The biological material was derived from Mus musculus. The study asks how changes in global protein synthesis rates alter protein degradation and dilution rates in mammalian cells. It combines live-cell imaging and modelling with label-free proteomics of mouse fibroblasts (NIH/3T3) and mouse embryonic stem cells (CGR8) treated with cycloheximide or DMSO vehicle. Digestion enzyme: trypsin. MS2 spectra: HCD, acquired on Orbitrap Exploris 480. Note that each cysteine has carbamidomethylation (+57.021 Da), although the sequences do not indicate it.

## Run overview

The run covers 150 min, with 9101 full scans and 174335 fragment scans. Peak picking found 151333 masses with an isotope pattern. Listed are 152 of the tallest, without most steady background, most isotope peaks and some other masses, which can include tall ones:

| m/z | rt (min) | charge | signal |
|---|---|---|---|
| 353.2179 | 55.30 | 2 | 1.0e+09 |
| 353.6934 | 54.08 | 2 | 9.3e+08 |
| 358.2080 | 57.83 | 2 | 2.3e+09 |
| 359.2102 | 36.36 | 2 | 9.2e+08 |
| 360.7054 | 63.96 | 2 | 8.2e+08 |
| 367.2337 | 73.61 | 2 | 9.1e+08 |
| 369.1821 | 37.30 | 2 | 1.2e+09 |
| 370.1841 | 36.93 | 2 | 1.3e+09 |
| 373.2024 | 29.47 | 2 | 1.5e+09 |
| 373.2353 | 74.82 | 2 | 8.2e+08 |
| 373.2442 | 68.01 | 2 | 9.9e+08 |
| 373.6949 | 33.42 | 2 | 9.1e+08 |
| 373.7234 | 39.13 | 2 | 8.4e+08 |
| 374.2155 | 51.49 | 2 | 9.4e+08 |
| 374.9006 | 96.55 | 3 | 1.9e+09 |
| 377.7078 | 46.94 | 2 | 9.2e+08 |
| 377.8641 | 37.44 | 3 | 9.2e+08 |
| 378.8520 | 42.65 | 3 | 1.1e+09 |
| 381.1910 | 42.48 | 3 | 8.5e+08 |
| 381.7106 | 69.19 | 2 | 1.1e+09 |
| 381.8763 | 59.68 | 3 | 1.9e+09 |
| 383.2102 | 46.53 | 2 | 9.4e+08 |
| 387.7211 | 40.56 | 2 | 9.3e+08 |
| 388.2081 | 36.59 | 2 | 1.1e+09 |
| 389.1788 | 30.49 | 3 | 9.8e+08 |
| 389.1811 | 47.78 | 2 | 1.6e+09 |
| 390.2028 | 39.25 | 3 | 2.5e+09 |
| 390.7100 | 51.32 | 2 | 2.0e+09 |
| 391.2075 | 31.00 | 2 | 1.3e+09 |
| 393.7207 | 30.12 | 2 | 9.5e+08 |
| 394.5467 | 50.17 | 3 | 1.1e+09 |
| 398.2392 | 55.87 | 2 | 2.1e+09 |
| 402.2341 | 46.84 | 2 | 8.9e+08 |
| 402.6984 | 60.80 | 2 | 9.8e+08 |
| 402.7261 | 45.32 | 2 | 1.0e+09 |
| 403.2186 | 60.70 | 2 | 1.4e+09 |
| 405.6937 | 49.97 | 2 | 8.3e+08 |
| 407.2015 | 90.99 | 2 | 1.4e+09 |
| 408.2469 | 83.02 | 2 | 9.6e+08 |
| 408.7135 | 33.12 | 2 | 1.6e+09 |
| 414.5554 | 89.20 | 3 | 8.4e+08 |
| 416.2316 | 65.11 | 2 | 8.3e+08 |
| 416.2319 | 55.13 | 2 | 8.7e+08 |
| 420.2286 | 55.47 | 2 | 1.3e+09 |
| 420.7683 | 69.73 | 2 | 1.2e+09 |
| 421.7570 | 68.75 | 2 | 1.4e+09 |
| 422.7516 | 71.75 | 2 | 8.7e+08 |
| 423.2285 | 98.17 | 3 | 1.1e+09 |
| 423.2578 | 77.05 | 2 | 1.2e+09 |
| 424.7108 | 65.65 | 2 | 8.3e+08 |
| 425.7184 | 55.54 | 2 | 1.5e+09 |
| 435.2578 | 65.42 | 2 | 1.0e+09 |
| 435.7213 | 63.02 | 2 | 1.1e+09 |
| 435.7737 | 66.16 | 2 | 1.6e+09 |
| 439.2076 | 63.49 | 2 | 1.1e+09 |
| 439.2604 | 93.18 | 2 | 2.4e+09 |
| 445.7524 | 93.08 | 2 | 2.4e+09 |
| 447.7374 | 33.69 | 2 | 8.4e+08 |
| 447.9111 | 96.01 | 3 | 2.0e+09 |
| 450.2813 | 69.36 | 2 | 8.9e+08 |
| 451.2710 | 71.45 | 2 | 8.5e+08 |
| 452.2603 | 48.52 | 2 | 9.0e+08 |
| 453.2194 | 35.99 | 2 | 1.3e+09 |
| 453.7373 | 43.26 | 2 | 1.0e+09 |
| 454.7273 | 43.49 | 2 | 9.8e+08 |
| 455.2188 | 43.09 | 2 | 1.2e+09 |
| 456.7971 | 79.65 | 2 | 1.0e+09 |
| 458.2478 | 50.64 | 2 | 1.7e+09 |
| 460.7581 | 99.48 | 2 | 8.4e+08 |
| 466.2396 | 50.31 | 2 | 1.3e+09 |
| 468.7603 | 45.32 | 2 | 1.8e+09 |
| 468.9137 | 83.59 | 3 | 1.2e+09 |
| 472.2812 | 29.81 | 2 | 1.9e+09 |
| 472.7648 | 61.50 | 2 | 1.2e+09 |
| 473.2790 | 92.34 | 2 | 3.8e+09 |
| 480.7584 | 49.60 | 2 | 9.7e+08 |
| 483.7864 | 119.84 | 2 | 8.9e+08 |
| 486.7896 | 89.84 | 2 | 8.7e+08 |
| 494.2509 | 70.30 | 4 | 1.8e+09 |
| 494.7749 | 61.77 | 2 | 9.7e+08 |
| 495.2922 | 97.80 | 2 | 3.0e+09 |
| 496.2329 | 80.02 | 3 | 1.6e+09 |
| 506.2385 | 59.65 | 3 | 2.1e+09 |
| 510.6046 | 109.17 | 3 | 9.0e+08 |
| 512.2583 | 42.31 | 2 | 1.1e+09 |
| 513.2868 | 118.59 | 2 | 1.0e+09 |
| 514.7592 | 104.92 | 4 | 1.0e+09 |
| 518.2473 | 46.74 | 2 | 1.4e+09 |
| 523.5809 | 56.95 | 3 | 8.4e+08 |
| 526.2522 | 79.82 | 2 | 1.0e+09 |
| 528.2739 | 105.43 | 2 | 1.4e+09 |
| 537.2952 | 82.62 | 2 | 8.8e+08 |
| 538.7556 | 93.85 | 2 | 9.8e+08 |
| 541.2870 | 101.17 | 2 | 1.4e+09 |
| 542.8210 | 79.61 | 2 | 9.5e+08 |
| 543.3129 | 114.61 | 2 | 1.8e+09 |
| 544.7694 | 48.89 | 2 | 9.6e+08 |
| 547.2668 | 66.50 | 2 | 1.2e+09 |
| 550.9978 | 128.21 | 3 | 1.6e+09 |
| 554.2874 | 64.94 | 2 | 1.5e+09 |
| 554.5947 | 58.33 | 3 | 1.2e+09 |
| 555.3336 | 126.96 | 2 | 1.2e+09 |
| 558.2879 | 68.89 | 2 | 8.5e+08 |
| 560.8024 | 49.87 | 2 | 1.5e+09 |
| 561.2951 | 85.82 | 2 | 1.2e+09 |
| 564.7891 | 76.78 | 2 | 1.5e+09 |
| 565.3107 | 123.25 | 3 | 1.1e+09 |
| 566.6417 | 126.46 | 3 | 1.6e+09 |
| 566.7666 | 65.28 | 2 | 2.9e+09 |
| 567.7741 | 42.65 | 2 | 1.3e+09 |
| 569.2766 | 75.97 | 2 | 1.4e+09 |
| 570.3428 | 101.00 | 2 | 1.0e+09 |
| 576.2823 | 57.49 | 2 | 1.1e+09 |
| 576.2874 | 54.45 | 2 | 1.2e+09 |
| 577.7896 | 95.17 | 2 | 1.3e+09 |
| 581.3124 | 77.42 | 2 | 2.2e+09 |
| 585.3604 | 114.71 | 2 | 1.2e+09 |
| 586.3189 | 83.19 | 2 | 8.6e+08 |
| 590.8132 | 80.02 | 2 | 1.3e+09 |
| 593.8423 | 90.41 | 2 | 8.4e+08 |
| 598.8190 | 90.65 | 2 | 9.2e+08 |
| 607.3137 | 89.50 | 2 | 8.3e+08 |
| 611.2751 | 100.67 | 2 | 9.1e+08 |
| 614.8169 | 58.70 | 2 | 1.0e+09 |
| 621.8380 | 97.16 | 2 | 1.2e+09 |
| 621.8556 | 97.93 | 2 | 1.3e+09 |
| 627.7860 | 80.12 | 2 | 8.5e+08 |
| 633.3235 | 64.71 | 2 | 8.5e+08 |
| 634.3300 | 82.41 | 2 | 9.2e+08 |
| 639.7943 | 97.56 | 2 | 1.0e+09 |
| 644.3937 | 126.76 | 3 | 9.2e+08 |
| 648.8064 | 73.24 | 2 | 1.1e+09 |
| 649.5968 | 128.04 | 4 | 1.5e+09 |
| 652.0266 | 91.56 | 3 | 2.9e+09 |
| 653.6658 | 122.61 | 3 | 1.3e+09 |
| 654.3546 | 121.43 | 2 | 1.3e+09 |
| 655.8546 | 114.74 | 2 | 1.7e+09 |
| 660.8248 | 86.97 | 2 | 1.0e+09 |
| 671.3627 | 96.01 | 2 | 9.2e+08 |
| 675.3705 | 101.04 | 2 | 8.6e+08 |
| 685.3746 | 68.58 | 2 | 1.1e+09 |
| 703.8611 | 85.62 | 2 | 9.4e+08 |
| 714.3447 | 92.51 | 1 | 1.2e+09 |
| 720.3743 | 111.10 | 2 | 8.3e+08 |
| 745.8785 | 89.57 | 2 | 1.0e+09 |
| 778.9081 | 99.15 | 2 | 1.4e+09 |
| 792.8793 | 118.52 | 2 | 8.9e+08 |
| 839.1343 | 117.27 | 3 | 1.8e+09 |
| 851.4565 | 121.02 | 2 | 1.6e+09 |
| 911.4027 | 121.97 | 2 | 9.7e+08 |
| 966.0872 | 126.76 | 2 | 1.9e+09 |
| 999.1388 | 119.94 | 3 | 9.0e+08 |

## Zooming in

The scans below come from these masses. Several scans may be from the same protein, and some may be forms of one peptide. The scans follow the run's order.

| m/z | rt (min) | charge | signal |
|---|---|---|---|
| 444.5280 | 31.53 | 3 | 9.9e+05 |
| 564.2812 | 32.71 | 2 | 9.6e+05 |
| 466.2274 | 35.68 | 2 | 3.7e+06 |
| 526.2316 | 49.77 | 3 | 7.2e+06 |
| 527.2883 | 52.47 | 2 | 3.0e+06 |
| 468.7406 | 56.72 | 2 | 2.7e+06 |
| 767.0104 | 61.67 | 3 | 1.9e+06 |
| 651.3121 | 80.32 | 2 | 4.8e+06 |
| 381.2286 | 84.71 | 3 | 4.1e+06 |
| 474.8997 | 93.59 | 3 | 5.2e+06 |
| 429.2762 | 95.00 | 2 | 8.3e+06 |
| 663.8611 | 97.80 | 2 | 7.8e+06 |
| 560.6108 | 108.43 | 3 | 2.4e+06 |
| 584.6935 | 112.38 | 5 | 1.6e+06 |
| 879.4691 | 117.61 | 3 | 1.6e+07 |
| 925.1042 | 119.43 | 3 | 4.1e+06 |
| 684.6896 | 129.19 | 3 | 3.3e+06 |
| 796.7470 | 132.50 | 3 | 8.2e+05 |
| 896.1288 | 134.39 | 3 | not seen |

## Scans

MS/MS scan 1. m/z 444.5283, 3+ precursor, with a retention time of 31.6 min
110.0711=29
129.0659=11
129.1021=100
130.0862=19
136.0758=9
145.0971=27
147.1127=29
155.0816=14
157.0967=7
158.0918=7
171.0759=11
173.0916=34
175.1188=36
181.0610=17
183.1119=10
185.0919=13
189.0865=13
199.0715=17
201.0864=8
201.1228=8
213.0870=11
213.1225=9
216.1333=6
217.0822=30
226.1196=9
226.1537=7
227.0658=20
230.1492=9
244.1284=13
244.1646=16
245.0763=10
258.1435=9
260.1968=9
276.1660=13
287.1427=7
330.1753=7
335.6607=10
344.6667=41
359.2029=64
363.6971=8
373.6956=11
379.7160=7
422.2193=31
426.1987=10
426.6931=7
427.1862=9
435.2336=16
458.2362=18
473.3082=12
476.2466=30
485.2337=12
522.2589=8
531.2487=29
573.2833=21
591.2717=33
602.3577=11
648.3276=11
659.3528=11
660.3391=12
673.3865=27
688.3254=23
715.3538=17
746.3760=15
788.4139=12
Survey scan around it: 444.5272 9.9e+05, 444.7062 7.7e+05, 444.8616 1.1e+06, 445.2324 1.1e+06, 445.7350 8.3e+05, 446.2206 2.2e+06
Leading candidate: EDEDPSKGDPSR - 99%
Annotation:
y1-NH3 158.0918
y1 175.1188
a2 217.0822
b2-H2O 227.0658
b2 245.0763
y6²⁺ 330.1753
y3 359.2029
y7²⁺ 373.6956
y8²⁺ 422.2193
PSKGD internal 485.2337
y5 531.2487
y6 659.3528
y7 746.3760

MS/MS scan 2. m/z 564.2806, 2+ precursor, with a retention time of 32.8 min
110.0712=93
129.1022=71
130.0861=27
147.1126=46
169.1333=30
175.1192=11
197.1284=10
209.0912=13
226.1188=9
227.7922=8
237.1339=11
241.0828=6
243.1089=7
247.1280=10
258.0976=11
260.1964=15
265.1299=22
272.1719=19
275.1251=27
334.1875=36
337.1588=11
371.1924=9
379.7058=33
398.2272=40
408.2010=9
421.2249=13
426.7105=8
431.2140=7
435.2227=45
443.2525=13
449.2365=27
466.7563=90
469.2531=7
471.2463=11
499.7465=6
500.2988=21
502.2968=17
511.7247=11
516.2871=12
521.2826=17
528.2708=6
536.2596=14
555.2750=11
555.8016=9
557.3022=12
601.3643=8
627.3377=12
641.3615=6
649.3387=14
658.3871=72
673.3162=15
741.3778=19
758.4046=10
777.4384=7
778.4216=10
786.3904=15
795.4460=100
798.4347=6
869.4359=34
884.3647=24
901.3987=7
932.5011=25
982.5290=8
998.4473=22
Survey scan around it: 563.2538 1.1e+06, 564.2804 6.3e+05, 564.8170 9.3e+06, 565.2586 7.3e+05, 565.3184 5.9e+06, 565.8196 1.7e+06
Leading candidate: KPDNDGVEPR as its M+1 isotope - 85%
Annotation:
y1 175.1192
y2 272.1719
p-NH3²⁺ 555.2750
y5 557.3022
y8-NH3 884.3647
y8 901.3987
y9 998.4473

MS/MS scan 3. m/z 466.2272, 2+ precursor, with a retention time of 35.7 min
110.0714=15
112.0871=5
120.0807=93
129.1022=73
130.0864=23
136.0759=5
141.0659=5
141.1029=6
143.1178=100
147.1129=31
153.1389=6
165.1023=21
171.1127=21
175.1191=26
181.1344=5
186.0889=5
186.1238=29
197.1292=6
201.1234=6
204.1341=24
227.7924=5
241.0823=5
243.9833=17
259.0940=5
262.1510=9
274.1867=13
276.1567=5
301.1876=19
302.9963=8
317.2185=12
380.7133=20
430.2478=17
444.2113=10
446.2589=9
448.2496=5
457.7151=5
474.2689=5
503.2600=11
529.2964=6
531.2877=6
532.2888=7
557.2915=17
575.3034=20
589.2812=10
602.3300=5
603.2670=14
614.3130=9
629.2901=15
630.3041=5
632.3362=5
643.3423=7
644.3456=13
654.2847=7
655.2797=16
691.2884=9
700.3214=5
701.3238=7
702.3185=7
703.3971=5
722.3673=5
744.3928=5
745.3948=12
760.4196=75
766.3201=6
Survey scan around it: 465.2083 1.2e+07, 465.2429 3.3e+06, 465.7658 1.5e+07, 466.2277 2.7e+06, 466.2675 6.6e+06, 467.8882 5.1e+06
Leading candidate: EEAVAEGAR - 70%; EEALQADR - 15%
Different peptides fit this precursor.
Annotation under the best match:
imm R-NH3 112.0871
y1 175.1191
b2-H2O 241.0823
b2 259.0940
p-NH3²⁺ 457.7151
y5 503.2600
y6 602.3300

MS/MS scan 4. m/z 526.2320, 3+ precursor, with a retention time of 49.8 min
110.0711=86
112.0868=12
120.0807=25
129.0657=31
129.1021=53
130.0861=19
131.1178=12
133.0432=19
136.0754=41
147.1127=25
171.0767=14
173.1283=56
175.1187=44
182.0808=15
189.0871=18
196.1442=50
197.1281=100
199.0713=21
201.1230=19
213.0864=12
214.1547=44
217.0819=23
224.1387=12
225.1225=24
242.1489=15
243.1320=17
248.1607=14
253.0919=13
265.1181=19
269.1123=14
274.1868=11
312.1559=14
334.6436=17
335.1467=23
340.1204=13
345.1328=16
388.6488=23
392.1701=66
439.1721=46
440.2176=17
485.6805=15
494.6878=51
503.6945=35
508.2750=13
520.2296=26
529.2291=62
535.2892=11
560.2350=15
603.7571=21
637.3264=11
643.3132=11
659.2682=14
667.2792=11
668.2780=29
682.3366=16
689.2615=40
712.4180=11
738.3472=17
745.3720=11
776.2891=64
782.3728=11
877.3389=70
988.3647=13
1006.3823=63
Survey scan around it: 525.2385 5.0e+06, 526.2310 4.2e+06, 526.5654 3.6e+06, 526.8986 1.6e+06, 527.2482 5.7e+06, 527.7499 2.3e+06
Leading candidate: QIESIETSCHGCR - 99%
Annotation:
imm H 110.0711
imm R-NH3 112.0868
imm C(cam) 133.0432
TS-H2O internal 171.0767
SI-CO internal 173.1283
y1 175.1187
TS internal 189.0871
ES-H2O internal 199.0713
SI internal 201.1230
a2 214.1547
ES internal 217.0819
b2-H2O 224.1387
b2-NH3 225.1225
b2 242.1489
IE internal 243.1320
y4²⁺ 265.1181
y2 335.1467
y5²⁺ 345.1328
y6²⁺ 388.6488
y3 392.1701
y7²⁺ 439.1721
b4-H2O 440.2176
y8-H2O²⁺ 494.6878
y8²⁺ 503.6945
p-H2O³⁺ 520.2296
y4 529.2291
y9²⁺ 560.2350
y10²⁺ 603.7571
y11-H2O²⁺ 659.2682
y11²⁺ 668.2780
b6-H2O 682.3366
y5 689.2615
y6 776.2891
y7 877.3389
y8-H2O 988.3647
y8 1006.3823

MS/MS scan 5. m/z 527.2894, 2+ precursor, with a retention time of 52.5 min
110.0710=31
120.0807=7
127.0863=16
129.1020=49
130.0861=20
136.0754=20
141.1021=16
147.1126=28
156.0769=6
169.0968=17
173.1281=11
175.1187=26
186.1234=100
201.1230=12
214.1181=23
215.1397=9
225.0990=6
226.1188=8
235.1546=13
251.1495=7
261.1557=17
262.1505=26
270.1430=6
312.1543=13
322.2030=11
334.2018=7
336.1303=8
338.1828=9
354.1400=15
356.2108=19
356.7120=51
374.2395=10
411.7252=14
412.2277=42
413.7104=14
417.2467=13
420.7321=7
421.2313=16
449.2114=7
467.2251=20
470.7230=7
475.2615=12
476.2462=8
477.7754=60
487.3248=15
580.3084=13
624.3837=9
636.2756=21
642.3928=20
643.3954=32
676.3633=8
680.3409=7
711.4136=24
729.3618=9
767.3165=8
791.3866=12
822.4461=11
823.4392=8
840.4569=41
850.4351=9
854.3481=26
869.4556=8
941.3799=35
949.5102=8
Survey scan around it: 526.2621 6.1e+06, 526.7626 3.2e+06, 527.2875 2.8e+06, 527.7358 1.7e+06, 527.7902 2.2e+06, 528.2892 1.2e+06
Leading candidate: NVESHLLNK - 99%
Annotation:
imm H 110.0710
y1-H2O 129.1020
y1-NH3 130.0861
y1 147.1126
a2 186.1234
b2 214.1181
y2 261.1557
ESH-H2O internal 336.1303
SHL internal 338.1828
ESH internal 354.1400
y6²⁺ 356.2108
y3 374.2395
y7-H2O²⁺ 411.7252
y7²⁺ 420.7321
ESHL internal 467.2251
y4 487.3248
y5 624.3837
b6 680.3409
y6 711.4136
y7-H2O 822.4461
y7 840.4569
Probably mixed in: ISSMCVDSR [z=2] - y1 175.1187, b2 201.1230, y2 262.1505, y4 476.2462, y5 636.2756, y6 767.3165, y7 854.3481, y8 941.3799

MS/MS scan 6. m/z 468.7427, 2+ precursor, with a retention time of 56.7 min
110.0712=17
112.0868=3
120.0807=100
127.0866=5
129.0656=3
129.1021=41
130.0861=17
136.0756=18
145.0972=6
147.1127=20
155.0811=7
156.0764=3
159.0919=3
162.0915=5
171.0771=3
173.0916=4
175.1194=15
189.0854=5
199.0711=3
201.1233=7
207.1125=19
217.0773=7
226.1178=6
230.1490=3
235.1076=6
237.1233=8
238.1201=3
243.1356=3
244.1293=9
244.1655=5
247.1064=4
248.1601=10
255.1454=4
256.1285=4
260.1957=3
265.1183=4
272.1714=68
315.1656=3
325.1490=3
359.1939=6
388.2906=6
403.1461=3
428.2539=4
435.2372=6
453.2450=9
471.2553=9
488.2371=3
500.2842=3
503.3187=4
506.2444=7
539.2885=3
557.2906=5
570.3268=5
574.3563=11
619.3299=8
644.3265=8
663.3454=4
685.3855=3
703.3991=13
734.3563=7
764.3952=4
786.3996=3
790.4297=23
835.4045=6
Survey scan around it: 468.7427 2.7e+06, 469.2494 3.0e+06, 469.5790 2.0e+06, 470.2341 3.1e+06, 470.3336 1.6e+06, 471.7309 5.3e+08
Leading candidate: ATTYIDPR - 98%
Annotation:
imm R-NH3 112.0868
imm Y 136.0756
a2 145.0972
b2-H2O 155.0811
b2 173.0916
y1 175.1194
y2-NH3 255.1454
b3-H2O 256.1285
y2 272.1714
y4 500.2842
y5 663.3454
y6 764.3952
Probably mixed in: KGPSTVTDLEETK [z=3] - y1 147.1127, y2 248.1601, b5 471.2553, y4 506.2444, b6 570.3268, y5 619.3299, y6 734.3563, b8 786.3996, y7 835.4045

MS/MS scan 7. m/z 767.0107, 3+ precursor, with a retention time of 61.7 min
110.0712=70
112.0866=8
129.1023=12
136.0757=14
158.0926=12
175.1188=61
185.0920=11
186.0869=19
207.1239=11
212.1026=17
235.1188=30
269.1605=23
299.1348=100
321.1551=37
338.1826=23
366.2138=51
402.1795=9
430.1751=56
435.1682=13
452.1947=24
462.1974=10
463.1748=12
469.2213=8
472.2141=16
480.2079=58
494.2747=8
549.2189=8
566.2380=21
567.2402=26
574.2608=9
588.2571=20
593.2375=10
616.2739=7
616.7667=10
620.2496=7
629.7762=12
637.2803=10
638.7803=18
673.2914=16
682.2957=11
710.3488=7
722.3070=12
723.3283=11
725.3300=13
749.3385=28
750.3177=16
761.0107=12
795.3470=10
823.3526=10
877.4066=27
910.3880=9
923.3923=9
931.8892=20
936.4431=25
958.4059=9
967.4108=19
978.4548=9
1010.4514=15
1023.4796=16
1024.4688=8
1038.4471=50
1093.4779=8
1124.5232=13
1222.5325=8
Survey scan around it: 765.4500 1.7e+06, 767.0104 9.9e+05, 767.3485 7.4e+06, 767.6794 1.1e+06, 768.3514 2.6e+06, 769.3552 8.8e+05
Leading candidate: RAEDSYTSQHTSPESEGAPHL - 99%
Annotation:
imm H 110.0712
imm R-NH3 112.0866
imm Y 136.0757
y2 269.1605
y3 366.2138
b4 472.2141
YTSQ internal 480.2079
y5 494.2747
b10²⁺ 588.2571
b11-H2O²⁺ 629.7762
b11²⁺ 638.7803
b12-H2O²⁺ 673.2914
b12²⁺ 682.2957
y7 710.3488
b6 722.3070
p-H2O³⁺ 761.0107
b14²⁺ 795.3470
b7 823.3526
b8 910.3880
b17²⁺ 931.8892
y9 936.4431
b18-H2O²⁺ 958.4059
b18²⁺ 967.4108
a9 1010.4514
y10 1023.4796
b9 1038.4471
y11 1124.5232

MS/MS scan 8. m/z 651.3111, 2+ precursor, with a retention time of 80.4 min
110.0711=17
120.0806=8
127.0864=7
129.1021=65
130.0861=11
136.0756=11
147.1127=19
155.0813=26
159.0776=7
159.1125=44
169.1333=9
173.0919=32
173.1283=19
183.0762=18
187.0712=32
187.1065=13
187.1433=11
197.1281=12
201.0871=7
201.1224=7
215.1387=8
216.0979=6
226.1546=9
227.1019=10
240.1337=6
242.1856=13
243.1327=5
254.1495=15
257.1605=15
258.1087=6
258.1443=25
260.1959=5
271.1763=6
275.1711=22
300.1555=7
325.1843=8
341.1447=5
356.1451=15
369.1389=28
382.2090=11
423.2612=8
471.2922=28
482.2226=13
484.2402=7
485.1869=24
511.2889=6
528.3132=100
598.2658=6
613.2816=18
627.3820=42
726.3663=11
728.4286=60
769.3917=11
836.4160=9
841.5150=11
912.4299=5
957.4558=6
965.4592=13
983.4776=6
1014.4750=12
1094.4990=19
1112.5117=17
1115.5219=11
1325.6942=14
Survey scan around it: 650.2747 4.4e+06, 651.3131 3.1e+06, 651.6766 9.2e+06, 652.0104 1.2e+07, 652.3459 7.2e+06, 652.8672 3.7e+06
Leading candidate: SVTGGMCSVYLK - 90%
Annotation:
y1-H2O 129.1021
y1-NH3 130.0861
imm Y 136.0756
y1 147.1127
a2 159.1125
b2 187.1065
y2-H2O 242.1856
y2 260.1959
y3 423.2612
y6 769.3917
y8 957.4558
y9 1014.4750
y10 1115.5219
Probably mixed in: EAGELKPEEEITVGPVQK [z=3] - b2 201.0871, b3 258.1087, y2 275.1711, y4 471.2922, y5 528.3132, y6 627.3820, y7 728.4286, y8 841.5150, b10 1112.5117, y12 1325.6942

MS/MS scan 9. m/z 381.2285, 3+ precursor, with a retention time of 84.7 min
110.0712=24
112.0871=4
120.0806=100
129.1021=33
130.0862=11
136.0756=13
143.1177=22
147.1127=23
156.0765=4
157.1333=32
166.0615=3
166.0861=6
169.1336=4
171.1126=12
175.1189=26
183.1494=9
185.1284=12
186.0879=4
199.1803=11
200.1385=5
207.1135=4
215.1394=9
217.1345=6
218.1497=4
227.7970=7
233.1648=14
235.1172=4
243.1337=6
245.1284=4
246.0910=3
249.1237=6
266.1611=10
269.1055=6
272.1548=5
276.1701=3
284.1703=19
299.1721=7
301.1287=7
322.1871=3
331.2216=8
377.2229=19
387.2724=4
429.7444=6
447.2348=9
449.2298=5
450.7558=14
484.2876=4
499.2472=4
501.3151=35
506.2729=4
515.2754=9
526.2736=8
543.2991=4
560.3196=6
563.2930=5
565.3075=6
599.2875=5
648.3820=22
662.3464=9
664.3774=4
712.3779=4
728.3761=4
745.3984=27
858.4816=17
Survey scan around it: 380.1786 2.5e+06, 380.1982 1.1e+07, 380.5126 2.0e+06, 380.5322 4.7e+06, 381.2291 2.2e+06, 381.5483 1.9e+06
Leading candidate: VAILGQLYHK - 99%
Annotation:
imm H 110.0712
y1-H2O 129.1021
y1-NH3 130.0862
imm Y 136.0756
a2 143.1177
y1 147.1127
b2 171.1126
y2-H2O 266.1611
y2 284.1703
LGQ internal 299.1721
y7²⁺ 429.7444
y3 447.2348
y4 560.3196
y6-NH3 728.3761
y6 745.3984
y7 858.4816

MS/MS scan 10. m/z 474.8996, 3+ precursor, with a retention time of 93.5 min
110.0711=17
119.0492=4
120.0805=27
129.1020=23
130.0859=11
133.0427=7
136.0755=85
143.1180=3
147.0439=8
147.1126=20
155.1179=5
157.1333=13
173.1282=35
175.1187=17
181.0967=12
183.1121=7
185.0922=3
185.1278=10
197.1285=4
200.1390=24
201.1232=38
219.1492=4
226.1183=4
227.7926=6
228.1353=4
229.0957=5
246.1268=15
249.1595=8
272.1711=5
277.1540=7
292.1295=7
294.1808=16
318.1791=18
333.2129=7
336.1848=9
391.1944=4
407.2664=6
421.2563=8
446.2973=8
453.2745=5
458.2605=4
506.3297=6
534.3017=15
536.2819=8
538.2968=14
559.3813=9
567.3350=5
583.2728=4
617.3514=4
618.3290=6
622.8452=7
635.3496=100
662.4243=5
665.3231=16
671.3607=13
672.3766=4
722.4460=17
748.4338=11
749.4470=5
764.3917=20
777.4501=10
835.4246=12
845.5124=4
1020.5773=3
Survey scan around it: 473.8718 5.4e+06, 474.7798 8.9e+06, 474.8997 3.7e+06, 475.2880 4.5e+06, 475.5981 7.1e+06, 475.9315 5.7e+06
Leading candidate: CLDSYLHYVPR - 90%
Annotation:
imm H 110.0711
a1 133.0427
imm Y 136.0755
y1 175.1187
a2 246.1268
y2 272.1711
y5²⁺ 336.1848
y4 534.3017
y5 671.3607
Probably mixed in: NLYIISVK [z=2] - y1 147.1126, b2 228.1353, y3 333.2129, b3 391.1944, y4 446.2973, y5 559.3813, y6 722.4460

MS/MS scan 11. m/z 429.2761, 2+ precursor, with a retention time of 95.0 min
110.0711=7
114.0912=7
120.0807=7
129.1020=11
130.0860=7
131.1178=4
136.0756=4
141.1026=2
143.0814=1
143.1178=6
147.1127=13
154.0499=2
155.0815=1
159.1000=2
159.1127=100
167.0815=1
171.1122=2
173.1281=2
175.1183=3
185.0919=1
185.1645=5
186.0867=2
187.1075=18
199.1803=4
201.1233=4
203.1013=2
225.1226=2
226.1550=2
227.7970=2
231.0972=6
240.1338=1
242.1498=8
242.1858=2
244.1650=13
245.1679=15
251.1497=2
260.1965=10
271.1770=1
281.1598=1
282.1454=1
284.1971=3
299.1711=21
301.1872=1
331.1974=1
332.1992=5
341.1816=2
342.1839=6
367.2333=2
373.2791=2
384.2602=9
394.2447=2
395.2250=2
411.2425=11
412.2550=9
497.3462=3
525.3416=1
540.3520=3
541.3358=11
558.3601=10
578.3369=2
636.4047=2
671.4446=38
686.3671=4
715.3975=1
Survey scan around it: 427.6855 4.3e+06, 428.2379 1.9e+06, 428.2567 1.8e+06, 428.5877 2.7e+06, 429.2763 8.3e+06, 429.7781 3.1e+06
Leading candidate: SVLQGLLK - 95%
Annotation:
y1-H2O 129.1020
y1-NH3 130.0860
GL-CO internal 143.1178
y1 147.1127
a2 159.1127
GL internal 171.1122
QG internal 186.0867
b2 187.1075
LQ internal 242.1498
y2-H2O 242.1858
y2 260.1965
GLL internal 284.1971
LQG internal 299.1711
y3 373.2791
LQGL internal 412.2550
y5-NH3 541.3358
y5 558.3601
y6 671.4446

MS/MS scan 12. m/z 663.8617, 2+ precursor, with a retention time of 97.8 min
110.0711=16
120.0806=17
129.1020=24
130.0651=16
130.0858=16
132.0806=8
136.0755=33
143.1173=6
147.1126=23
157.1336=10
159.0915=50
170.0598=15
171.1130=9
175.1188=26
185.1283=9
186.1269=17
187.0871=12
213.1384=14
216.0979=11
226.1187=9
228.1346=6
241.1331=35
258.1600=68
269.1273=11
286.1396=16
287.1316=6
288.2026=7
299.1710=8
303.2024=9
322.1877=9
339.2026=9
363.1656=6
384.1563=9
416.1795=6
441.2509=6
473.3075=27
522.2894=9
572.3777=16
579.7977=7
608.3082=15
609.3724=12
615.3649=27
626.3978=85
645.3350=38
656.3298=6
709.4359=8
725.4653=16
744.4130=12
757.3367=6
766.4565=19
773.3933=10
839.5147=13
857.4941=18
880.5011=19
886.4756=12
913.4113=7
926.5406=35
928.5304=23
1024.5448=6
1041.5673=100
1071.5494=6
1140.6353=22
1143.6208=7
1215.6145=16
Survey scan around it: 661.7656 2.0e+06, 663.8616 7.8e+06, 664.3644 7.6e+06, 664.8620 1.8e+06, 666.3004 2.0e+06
Leading candidate: WVDSNVPQIIR - 99%
Annotation:
imm W 159.0915
y1 175.1188
a2 258.1600
y2 288.2026
PQI internal 339.2026
VDSN internal 416.1795
y5-NH3 609.3724
y5 626.3978
y6 725.4653
y7 839.5147
y8 926.5406
y9-NH3 1024.5448
y9 1041.5673
y10 1140.6353

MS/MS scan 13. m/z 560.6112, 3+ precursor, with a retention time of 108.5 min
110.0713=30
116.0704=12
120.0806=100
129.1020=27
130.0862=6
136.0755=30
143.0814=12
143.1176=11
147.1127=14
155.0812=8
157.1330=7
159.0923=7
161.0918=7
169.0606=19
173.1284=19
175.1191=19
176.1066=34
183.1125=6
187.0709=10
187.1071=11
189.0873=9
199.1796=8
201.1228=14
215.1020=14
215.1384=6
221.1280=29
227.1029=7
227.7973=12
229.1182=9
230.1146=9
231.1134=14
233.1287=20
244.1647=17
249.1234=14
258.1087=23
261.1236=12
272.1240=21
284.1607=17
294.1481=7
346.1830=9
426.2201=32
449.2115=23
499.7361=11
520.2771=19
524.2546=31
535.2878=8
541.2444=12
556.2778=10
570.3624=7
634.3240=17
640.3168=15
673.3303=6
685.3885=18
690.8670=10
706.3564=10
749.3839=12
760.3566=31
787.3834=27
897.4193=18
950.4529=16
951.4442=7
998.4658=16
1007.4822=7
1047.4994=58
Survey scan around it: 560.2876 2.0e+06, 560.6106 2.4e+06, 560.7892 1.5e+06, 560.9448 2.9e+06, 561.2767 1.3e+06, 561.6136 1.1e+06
Leading candidate: FTVDGIPYFVDHNR - 99%
Annotation:
imm H 110.0713
imm F 120.0806
imm Y 136.0755
y1 175.1191
a2 221.1280
b2-H2O 231.1134
b2 249.1234
VDG internal 272.1240
y3 426.2201
y8²⁺ 524.2546
y4 541.2444
y5 640.3168
y6 787.3834
y7 950.4529
y8 1047.4994
Probably mixed in: STLLGVLTHGELDNGR [z=3] - b2 189.0873, y3 346.1830, y7 760.3566, y8 897.4193, y9 998.4658

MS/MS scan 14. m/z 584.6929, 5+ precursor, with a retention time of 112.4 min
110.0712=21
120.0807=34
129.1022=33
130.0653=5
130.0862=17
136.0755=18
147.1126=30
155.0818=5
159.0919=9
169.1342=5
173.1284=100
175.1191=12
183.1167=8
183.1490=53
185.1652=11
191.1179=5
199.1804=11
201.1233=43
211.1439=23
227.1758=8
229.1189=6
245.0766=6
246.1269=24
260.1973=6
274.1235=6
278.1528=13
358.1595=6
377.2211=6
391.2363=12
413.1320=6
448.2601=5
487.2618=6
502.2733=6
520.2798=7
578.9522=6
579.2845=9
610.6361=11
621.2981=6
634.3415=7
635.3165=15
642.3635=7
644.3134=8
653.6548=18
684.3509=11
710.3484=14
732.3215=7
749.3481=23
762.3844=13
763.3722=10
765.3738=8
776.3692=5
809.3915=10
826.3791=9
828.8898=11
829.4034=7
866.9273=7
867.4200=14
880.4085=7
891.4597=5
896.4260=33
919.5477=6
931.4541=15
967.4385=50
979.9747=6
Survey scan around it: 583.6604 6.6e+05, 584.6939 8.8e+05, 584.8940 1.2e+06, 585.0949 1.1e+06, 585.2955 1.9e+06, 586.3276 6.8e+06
Leading candidate: LPPIFAGNKEELIHHMDEVNDELMK - 90%
Annotation:
imm H 110.0712
imm F 120.0807
y1-H2O 129.1022
y1-NH3 130.0862
y1 147.1126
a2 183.1490
b2 211.1439
y2 278.1528
DEL internal 358.1595
y3 391.2363
y4-H2O 502.2733
y4 520.2798
y6-NH3 732.3215
y6 749.3481
b20³⁺ 762.3844
Probably mixed in: SISDMWAMVK [z=2] - b2 201.1233, y3 377.2211, y4 448.2601, y5 634.3415, y6 765.3738, y7 880.4085, y8 967.4385

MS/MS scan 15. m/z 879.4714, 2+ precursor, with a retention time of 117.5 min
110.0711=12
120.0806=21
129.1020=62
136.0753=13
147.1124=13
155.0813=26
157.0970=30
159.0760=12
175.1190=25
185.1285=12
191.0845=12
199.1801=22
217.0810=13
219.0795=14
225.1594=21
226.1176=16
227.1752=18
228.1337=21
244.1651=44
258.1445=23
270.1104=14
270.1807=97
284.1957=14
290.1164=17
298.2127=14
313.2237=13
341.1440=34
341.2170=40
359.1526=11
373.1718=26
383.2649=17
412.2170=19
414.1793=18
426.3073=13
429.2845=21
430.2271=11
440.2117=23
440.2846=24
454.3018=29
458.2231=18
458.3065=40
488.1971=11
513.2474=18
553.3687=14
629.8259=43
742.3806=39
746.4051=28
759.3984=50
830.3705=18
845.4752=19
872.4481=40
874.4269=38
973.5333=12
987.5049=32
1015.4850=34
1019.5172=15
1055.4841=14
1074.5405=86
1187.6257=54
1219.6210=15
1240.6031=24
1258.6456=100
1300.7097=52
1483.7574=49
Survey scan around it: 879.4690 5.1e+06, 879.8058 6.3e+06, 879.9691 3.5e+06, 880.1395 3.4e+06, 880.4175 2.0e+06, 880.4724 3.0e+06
Leading candidate: EATGVLLSIDGEDGIIR - 99%
Annotation:
y1 175.1190
TGV internal 258.1445
GVL internal 270.1807
GII internal 284.1957
b4-H2O 341.1440
b4 359.1526
SIDG internal 373.1718
GVLL internal 383.2649
a5 430.2271
b5-H2O 440.2117
b5 458.2231
y4 458.3065
y7-NH3 742.3806
y7 759.3984
y8 874.4269
y9 987.5049
y10 1074.5405
y11 1187.6257
y12 1300.7097

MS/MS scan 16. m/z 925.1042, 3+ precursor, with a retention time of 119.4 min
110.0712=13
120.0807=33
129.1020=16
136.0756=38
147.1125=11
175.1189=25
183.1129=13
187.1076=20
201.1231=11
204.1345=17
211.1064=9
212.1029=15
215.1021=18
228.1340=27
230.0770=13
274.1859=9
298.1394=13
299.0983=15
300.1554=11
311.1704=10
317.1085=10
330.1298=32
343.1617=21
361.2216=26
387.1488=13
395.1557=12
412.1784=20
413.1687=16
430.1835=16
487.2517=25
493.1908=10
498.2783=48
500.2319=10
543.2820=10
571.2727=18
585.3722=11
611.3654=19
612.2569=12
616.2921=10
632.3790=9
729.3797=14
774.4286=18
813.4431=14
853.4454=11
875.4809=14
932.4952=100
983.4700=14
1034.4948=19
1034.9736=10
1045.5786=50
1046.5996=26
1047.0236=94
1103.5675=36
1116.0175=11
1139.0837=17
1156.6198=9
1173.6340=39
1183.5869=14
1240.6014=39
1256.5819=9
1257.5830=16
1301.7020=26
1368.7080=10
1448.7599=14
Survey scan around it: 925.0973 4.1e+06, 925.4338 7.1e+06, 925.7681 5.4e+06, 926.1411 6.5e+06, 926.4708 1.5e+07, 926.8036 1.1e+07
Leading candidate: LNDSLYNEDCTFQQLGTYIHSVR - 99%
Annotation:
imm H 110.0712
imm F 120.0807
imm Y 136.0756
y1 175.1189
SL-H2O internal 183.1129
SV internal 187.1076
SL internal 201.1231
b2-NH3 211.1064
b2 228.1340
ND internal 230.0770
y2 274.1859
NDS-H2O internal 299.0983
NDS internal 317.1085
b3 343.1617
y3 361.2216
b4-H2O 412.1784
b4-NH3 413.1687
y4 498.2783
b5 543.2820
y5 611.3654
y6 774.4286
y7 875.4809
y8 932.4952
y17²⁺ 1034.4948
y9 1045.5786
y18²⁺ 1116.0175
y10-NH3 1156.6198
y10 1173.6340
y11 1301.7020
y12 1448.7599

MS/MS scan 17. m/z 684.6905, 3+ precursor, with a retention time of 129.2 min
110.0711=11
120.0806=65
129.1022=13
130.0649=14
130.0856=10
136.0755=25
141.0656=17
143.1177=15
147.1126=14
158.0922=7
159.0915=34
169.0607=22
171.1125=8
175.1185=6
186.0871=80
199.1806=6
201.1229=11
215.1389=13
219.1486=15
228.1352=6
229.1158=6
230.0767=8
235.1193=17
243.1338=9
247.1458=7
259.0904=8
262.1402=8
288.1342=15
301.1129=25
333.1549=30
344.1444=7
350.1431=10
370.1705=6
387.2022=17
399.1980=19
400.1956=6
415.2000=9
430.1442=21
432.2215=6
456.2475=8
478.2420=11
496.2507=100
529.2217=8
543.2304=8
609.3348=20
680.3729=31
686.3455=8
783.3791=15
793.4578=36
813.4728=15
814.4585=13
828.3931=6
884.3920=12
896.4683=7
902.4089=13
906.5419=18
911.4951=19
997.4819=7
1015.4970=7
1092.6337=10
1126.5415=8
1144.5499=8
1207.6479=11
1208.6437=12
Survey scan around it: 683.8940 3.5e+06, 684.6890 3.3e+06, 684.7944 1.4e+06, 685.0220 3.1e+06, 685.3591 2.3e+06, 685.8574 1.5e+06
Leading candidate: ANFVANDLDWLLALPHDK - 99%
Annotation:
imm H 110.0711
imm F 120.0806
y1-H2O 129.1022
y1-NH3 130.0856
VA-CO internal 143.1177
y1 147.1126
a2 158.0922
imm W 159.0915
b2-NH3 169.0607
VA internal 171.1125
b2 186.0871
DL-CO internal 201.1229
FV-CO internal 219.1486
DL internal 229.1158
ND internal 230.0767
PH internal 235.1193
FV internal 247.1458
y2 262.1402
AND internal 301.1129
b3 333.1549
DLD internal 344.1444
PHD internal 350.1431
y3 399.1980
b4-NH3 415.2000
b4 432.2215
y4-H2O 478.2420
y4 496.2507
y5 609.3348
y6 680.3729
y7 793.4578
b8-NH3 828.3931
y8 906.5419
y10 1207.6479
y10 13C 1208.6437

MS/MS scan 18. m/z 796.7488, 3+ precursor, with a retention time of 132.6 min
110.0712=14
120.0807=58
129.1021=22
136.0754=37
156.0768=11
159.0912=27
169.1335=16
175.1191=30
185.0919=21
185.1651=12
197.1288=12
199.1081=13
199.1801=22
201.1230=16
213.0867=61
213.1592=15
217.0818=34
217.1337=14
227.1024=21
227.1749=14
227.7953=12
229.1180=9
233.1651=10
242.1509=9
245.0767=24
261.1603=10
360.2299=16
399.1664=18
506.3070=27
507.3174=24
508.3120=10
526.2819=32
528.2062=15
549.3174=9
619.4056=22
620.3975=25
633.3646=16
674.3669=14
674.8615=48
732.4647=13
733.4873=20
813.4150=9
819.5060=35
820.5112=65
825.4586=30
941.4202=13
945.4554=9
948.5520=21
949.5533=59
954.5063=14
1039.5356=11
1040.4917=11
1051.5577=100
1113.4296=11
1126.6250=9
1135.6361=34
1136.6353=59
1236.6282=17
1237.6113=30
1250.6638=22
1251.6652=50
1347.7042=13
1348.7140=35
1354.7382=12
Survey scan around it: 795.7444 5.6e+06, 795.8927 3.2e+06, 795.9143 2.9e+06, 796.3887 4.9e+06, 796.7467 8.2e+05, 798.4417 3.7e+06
Leading candidate: SPGGPGGGASYSVRPSGRYPVARR - 25%
Annotation:
imm Y 136.0754
y1 175.1191
b2 185.0919

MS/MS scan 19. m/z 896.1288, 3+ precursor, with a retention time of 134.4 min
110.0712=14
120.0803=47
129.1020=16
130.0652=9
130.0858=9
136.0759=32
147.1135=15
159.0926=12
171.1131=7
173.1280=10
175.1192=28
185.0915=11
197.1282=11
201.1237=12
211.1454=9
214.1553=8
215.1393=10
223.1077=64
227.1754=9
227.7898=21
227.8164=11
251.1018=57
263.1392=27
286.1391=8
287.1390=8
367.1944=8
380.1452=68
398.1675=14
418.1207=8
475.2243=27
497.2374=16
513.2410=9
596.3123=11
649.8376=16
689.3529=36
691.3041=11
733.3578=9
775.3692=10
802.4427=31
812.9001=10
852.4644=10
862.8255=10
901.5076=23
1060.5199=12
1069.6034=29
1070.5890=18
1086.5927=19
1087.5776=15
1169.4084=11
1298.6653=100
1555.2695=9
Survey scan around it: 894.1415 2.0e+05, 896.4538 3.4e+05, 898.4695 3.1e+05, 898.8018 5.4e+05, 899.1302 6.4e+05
Leading candidate: none found

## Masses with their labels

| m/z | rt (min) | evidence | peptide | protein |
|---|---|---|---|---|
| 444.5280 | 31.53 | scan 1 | EDEDPSKGDPSR | Smarcc1 |
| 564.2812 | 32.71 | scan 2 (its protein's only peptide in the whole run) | KPDNDGVEPR as its M+1 isotope | Ccdc97 (rests on one peptide) |
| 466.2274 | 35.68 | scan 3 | EEAVAEGAR (uncertain) | Irf2bp1, if the peptide is right |
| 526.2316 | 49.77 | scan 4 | QIESIETSCHGCR | Rnf114 |
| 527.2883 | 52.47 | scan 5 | NVESHLLNK | Anapc1 |
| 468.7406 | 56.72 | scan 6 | ATTYIDPR | Itch |
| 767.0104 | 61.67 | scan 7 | RAEDSYTSQHTSPESEGAPHL | Eps8l2 |
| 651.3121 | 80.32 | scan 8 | SVTGGMCSVYLK | Supt5h |
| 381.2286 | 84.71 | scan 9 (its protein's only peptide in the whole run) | VAILGQLYHK | Ccdc97 (rests on one peptide) |
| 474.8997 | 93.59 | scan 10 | CLDSYLHYVPR | Ascc2 |
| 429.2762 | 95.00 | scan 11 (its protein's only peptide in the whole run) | SVLQGLLK | Zmiz1 (or a close relative) (rests on one peptide) |
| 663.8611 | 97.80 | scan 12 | WVDSNVPQIIR | Anapc1 |
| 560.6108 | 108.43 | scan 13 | FTVDGIPYFVDHNR | Itch |
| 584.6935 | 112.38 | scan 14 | LPPIFAGNKEELIHHMDEVNDELMK | Eps8l2 |
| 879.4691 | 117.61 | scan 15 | EATGVLLSIDGEDGIIR | Supt5h |
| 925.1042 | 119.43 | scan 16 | LNDSLYNEDCTFQQLGTYIHSVR | Anapc1 |
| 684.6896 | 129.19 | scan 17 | ANFVANDLDWLLALPHDK | Ascc2 |
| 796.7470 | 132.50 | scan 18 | SPGGPGGGASYSVRPSGRYPVARR (only a guess) | - |
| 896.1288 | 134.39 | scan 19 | unlabelled | - |

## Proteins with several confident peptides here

- Scans 2 and 9: 2 peptides of Coiled-coil domain-containing protein 97 (Ccdc97, Q9DBT3). These scans cover residues 13-22 and 93-102 of its 340 residues.
- Scans 5, 12 and 16: 3 peptides of Anaphase-promoting complex subunit 1 (Anapc1, P53995). These scans cover residues 566-588, 718-726 and 1425-1435 of its 1944 residues.
- Scans 6 and 13: 2 peptides of E3 ubiquitin-protein ligase Itchy (Itch, Q8C863). These scans cover residues 449-462 and 464-471 of its 864 residues.
- Scans 7 and 14: 2 peptides of Epidermal growth factor receptor kinase substrate 8-like protein 2 (Eps8l2, Q99K30). These scans cover residues 578-602 and 709-729 of its 729 residues.
- Scans 8 and 15: 2 peptides of Transcription elongation factor SPT5 (Supt5h, O55201). These scans cover residues 1000-1011 and 1044-1060 of its 1082 residues.
- Scans 10 and 17: 2 peptides of Activating signal cointegrator 1 complex subunit 2 (Ascc2, Q91WR3). These scans cover residues 59-76 and 90-100 of its 749 residues.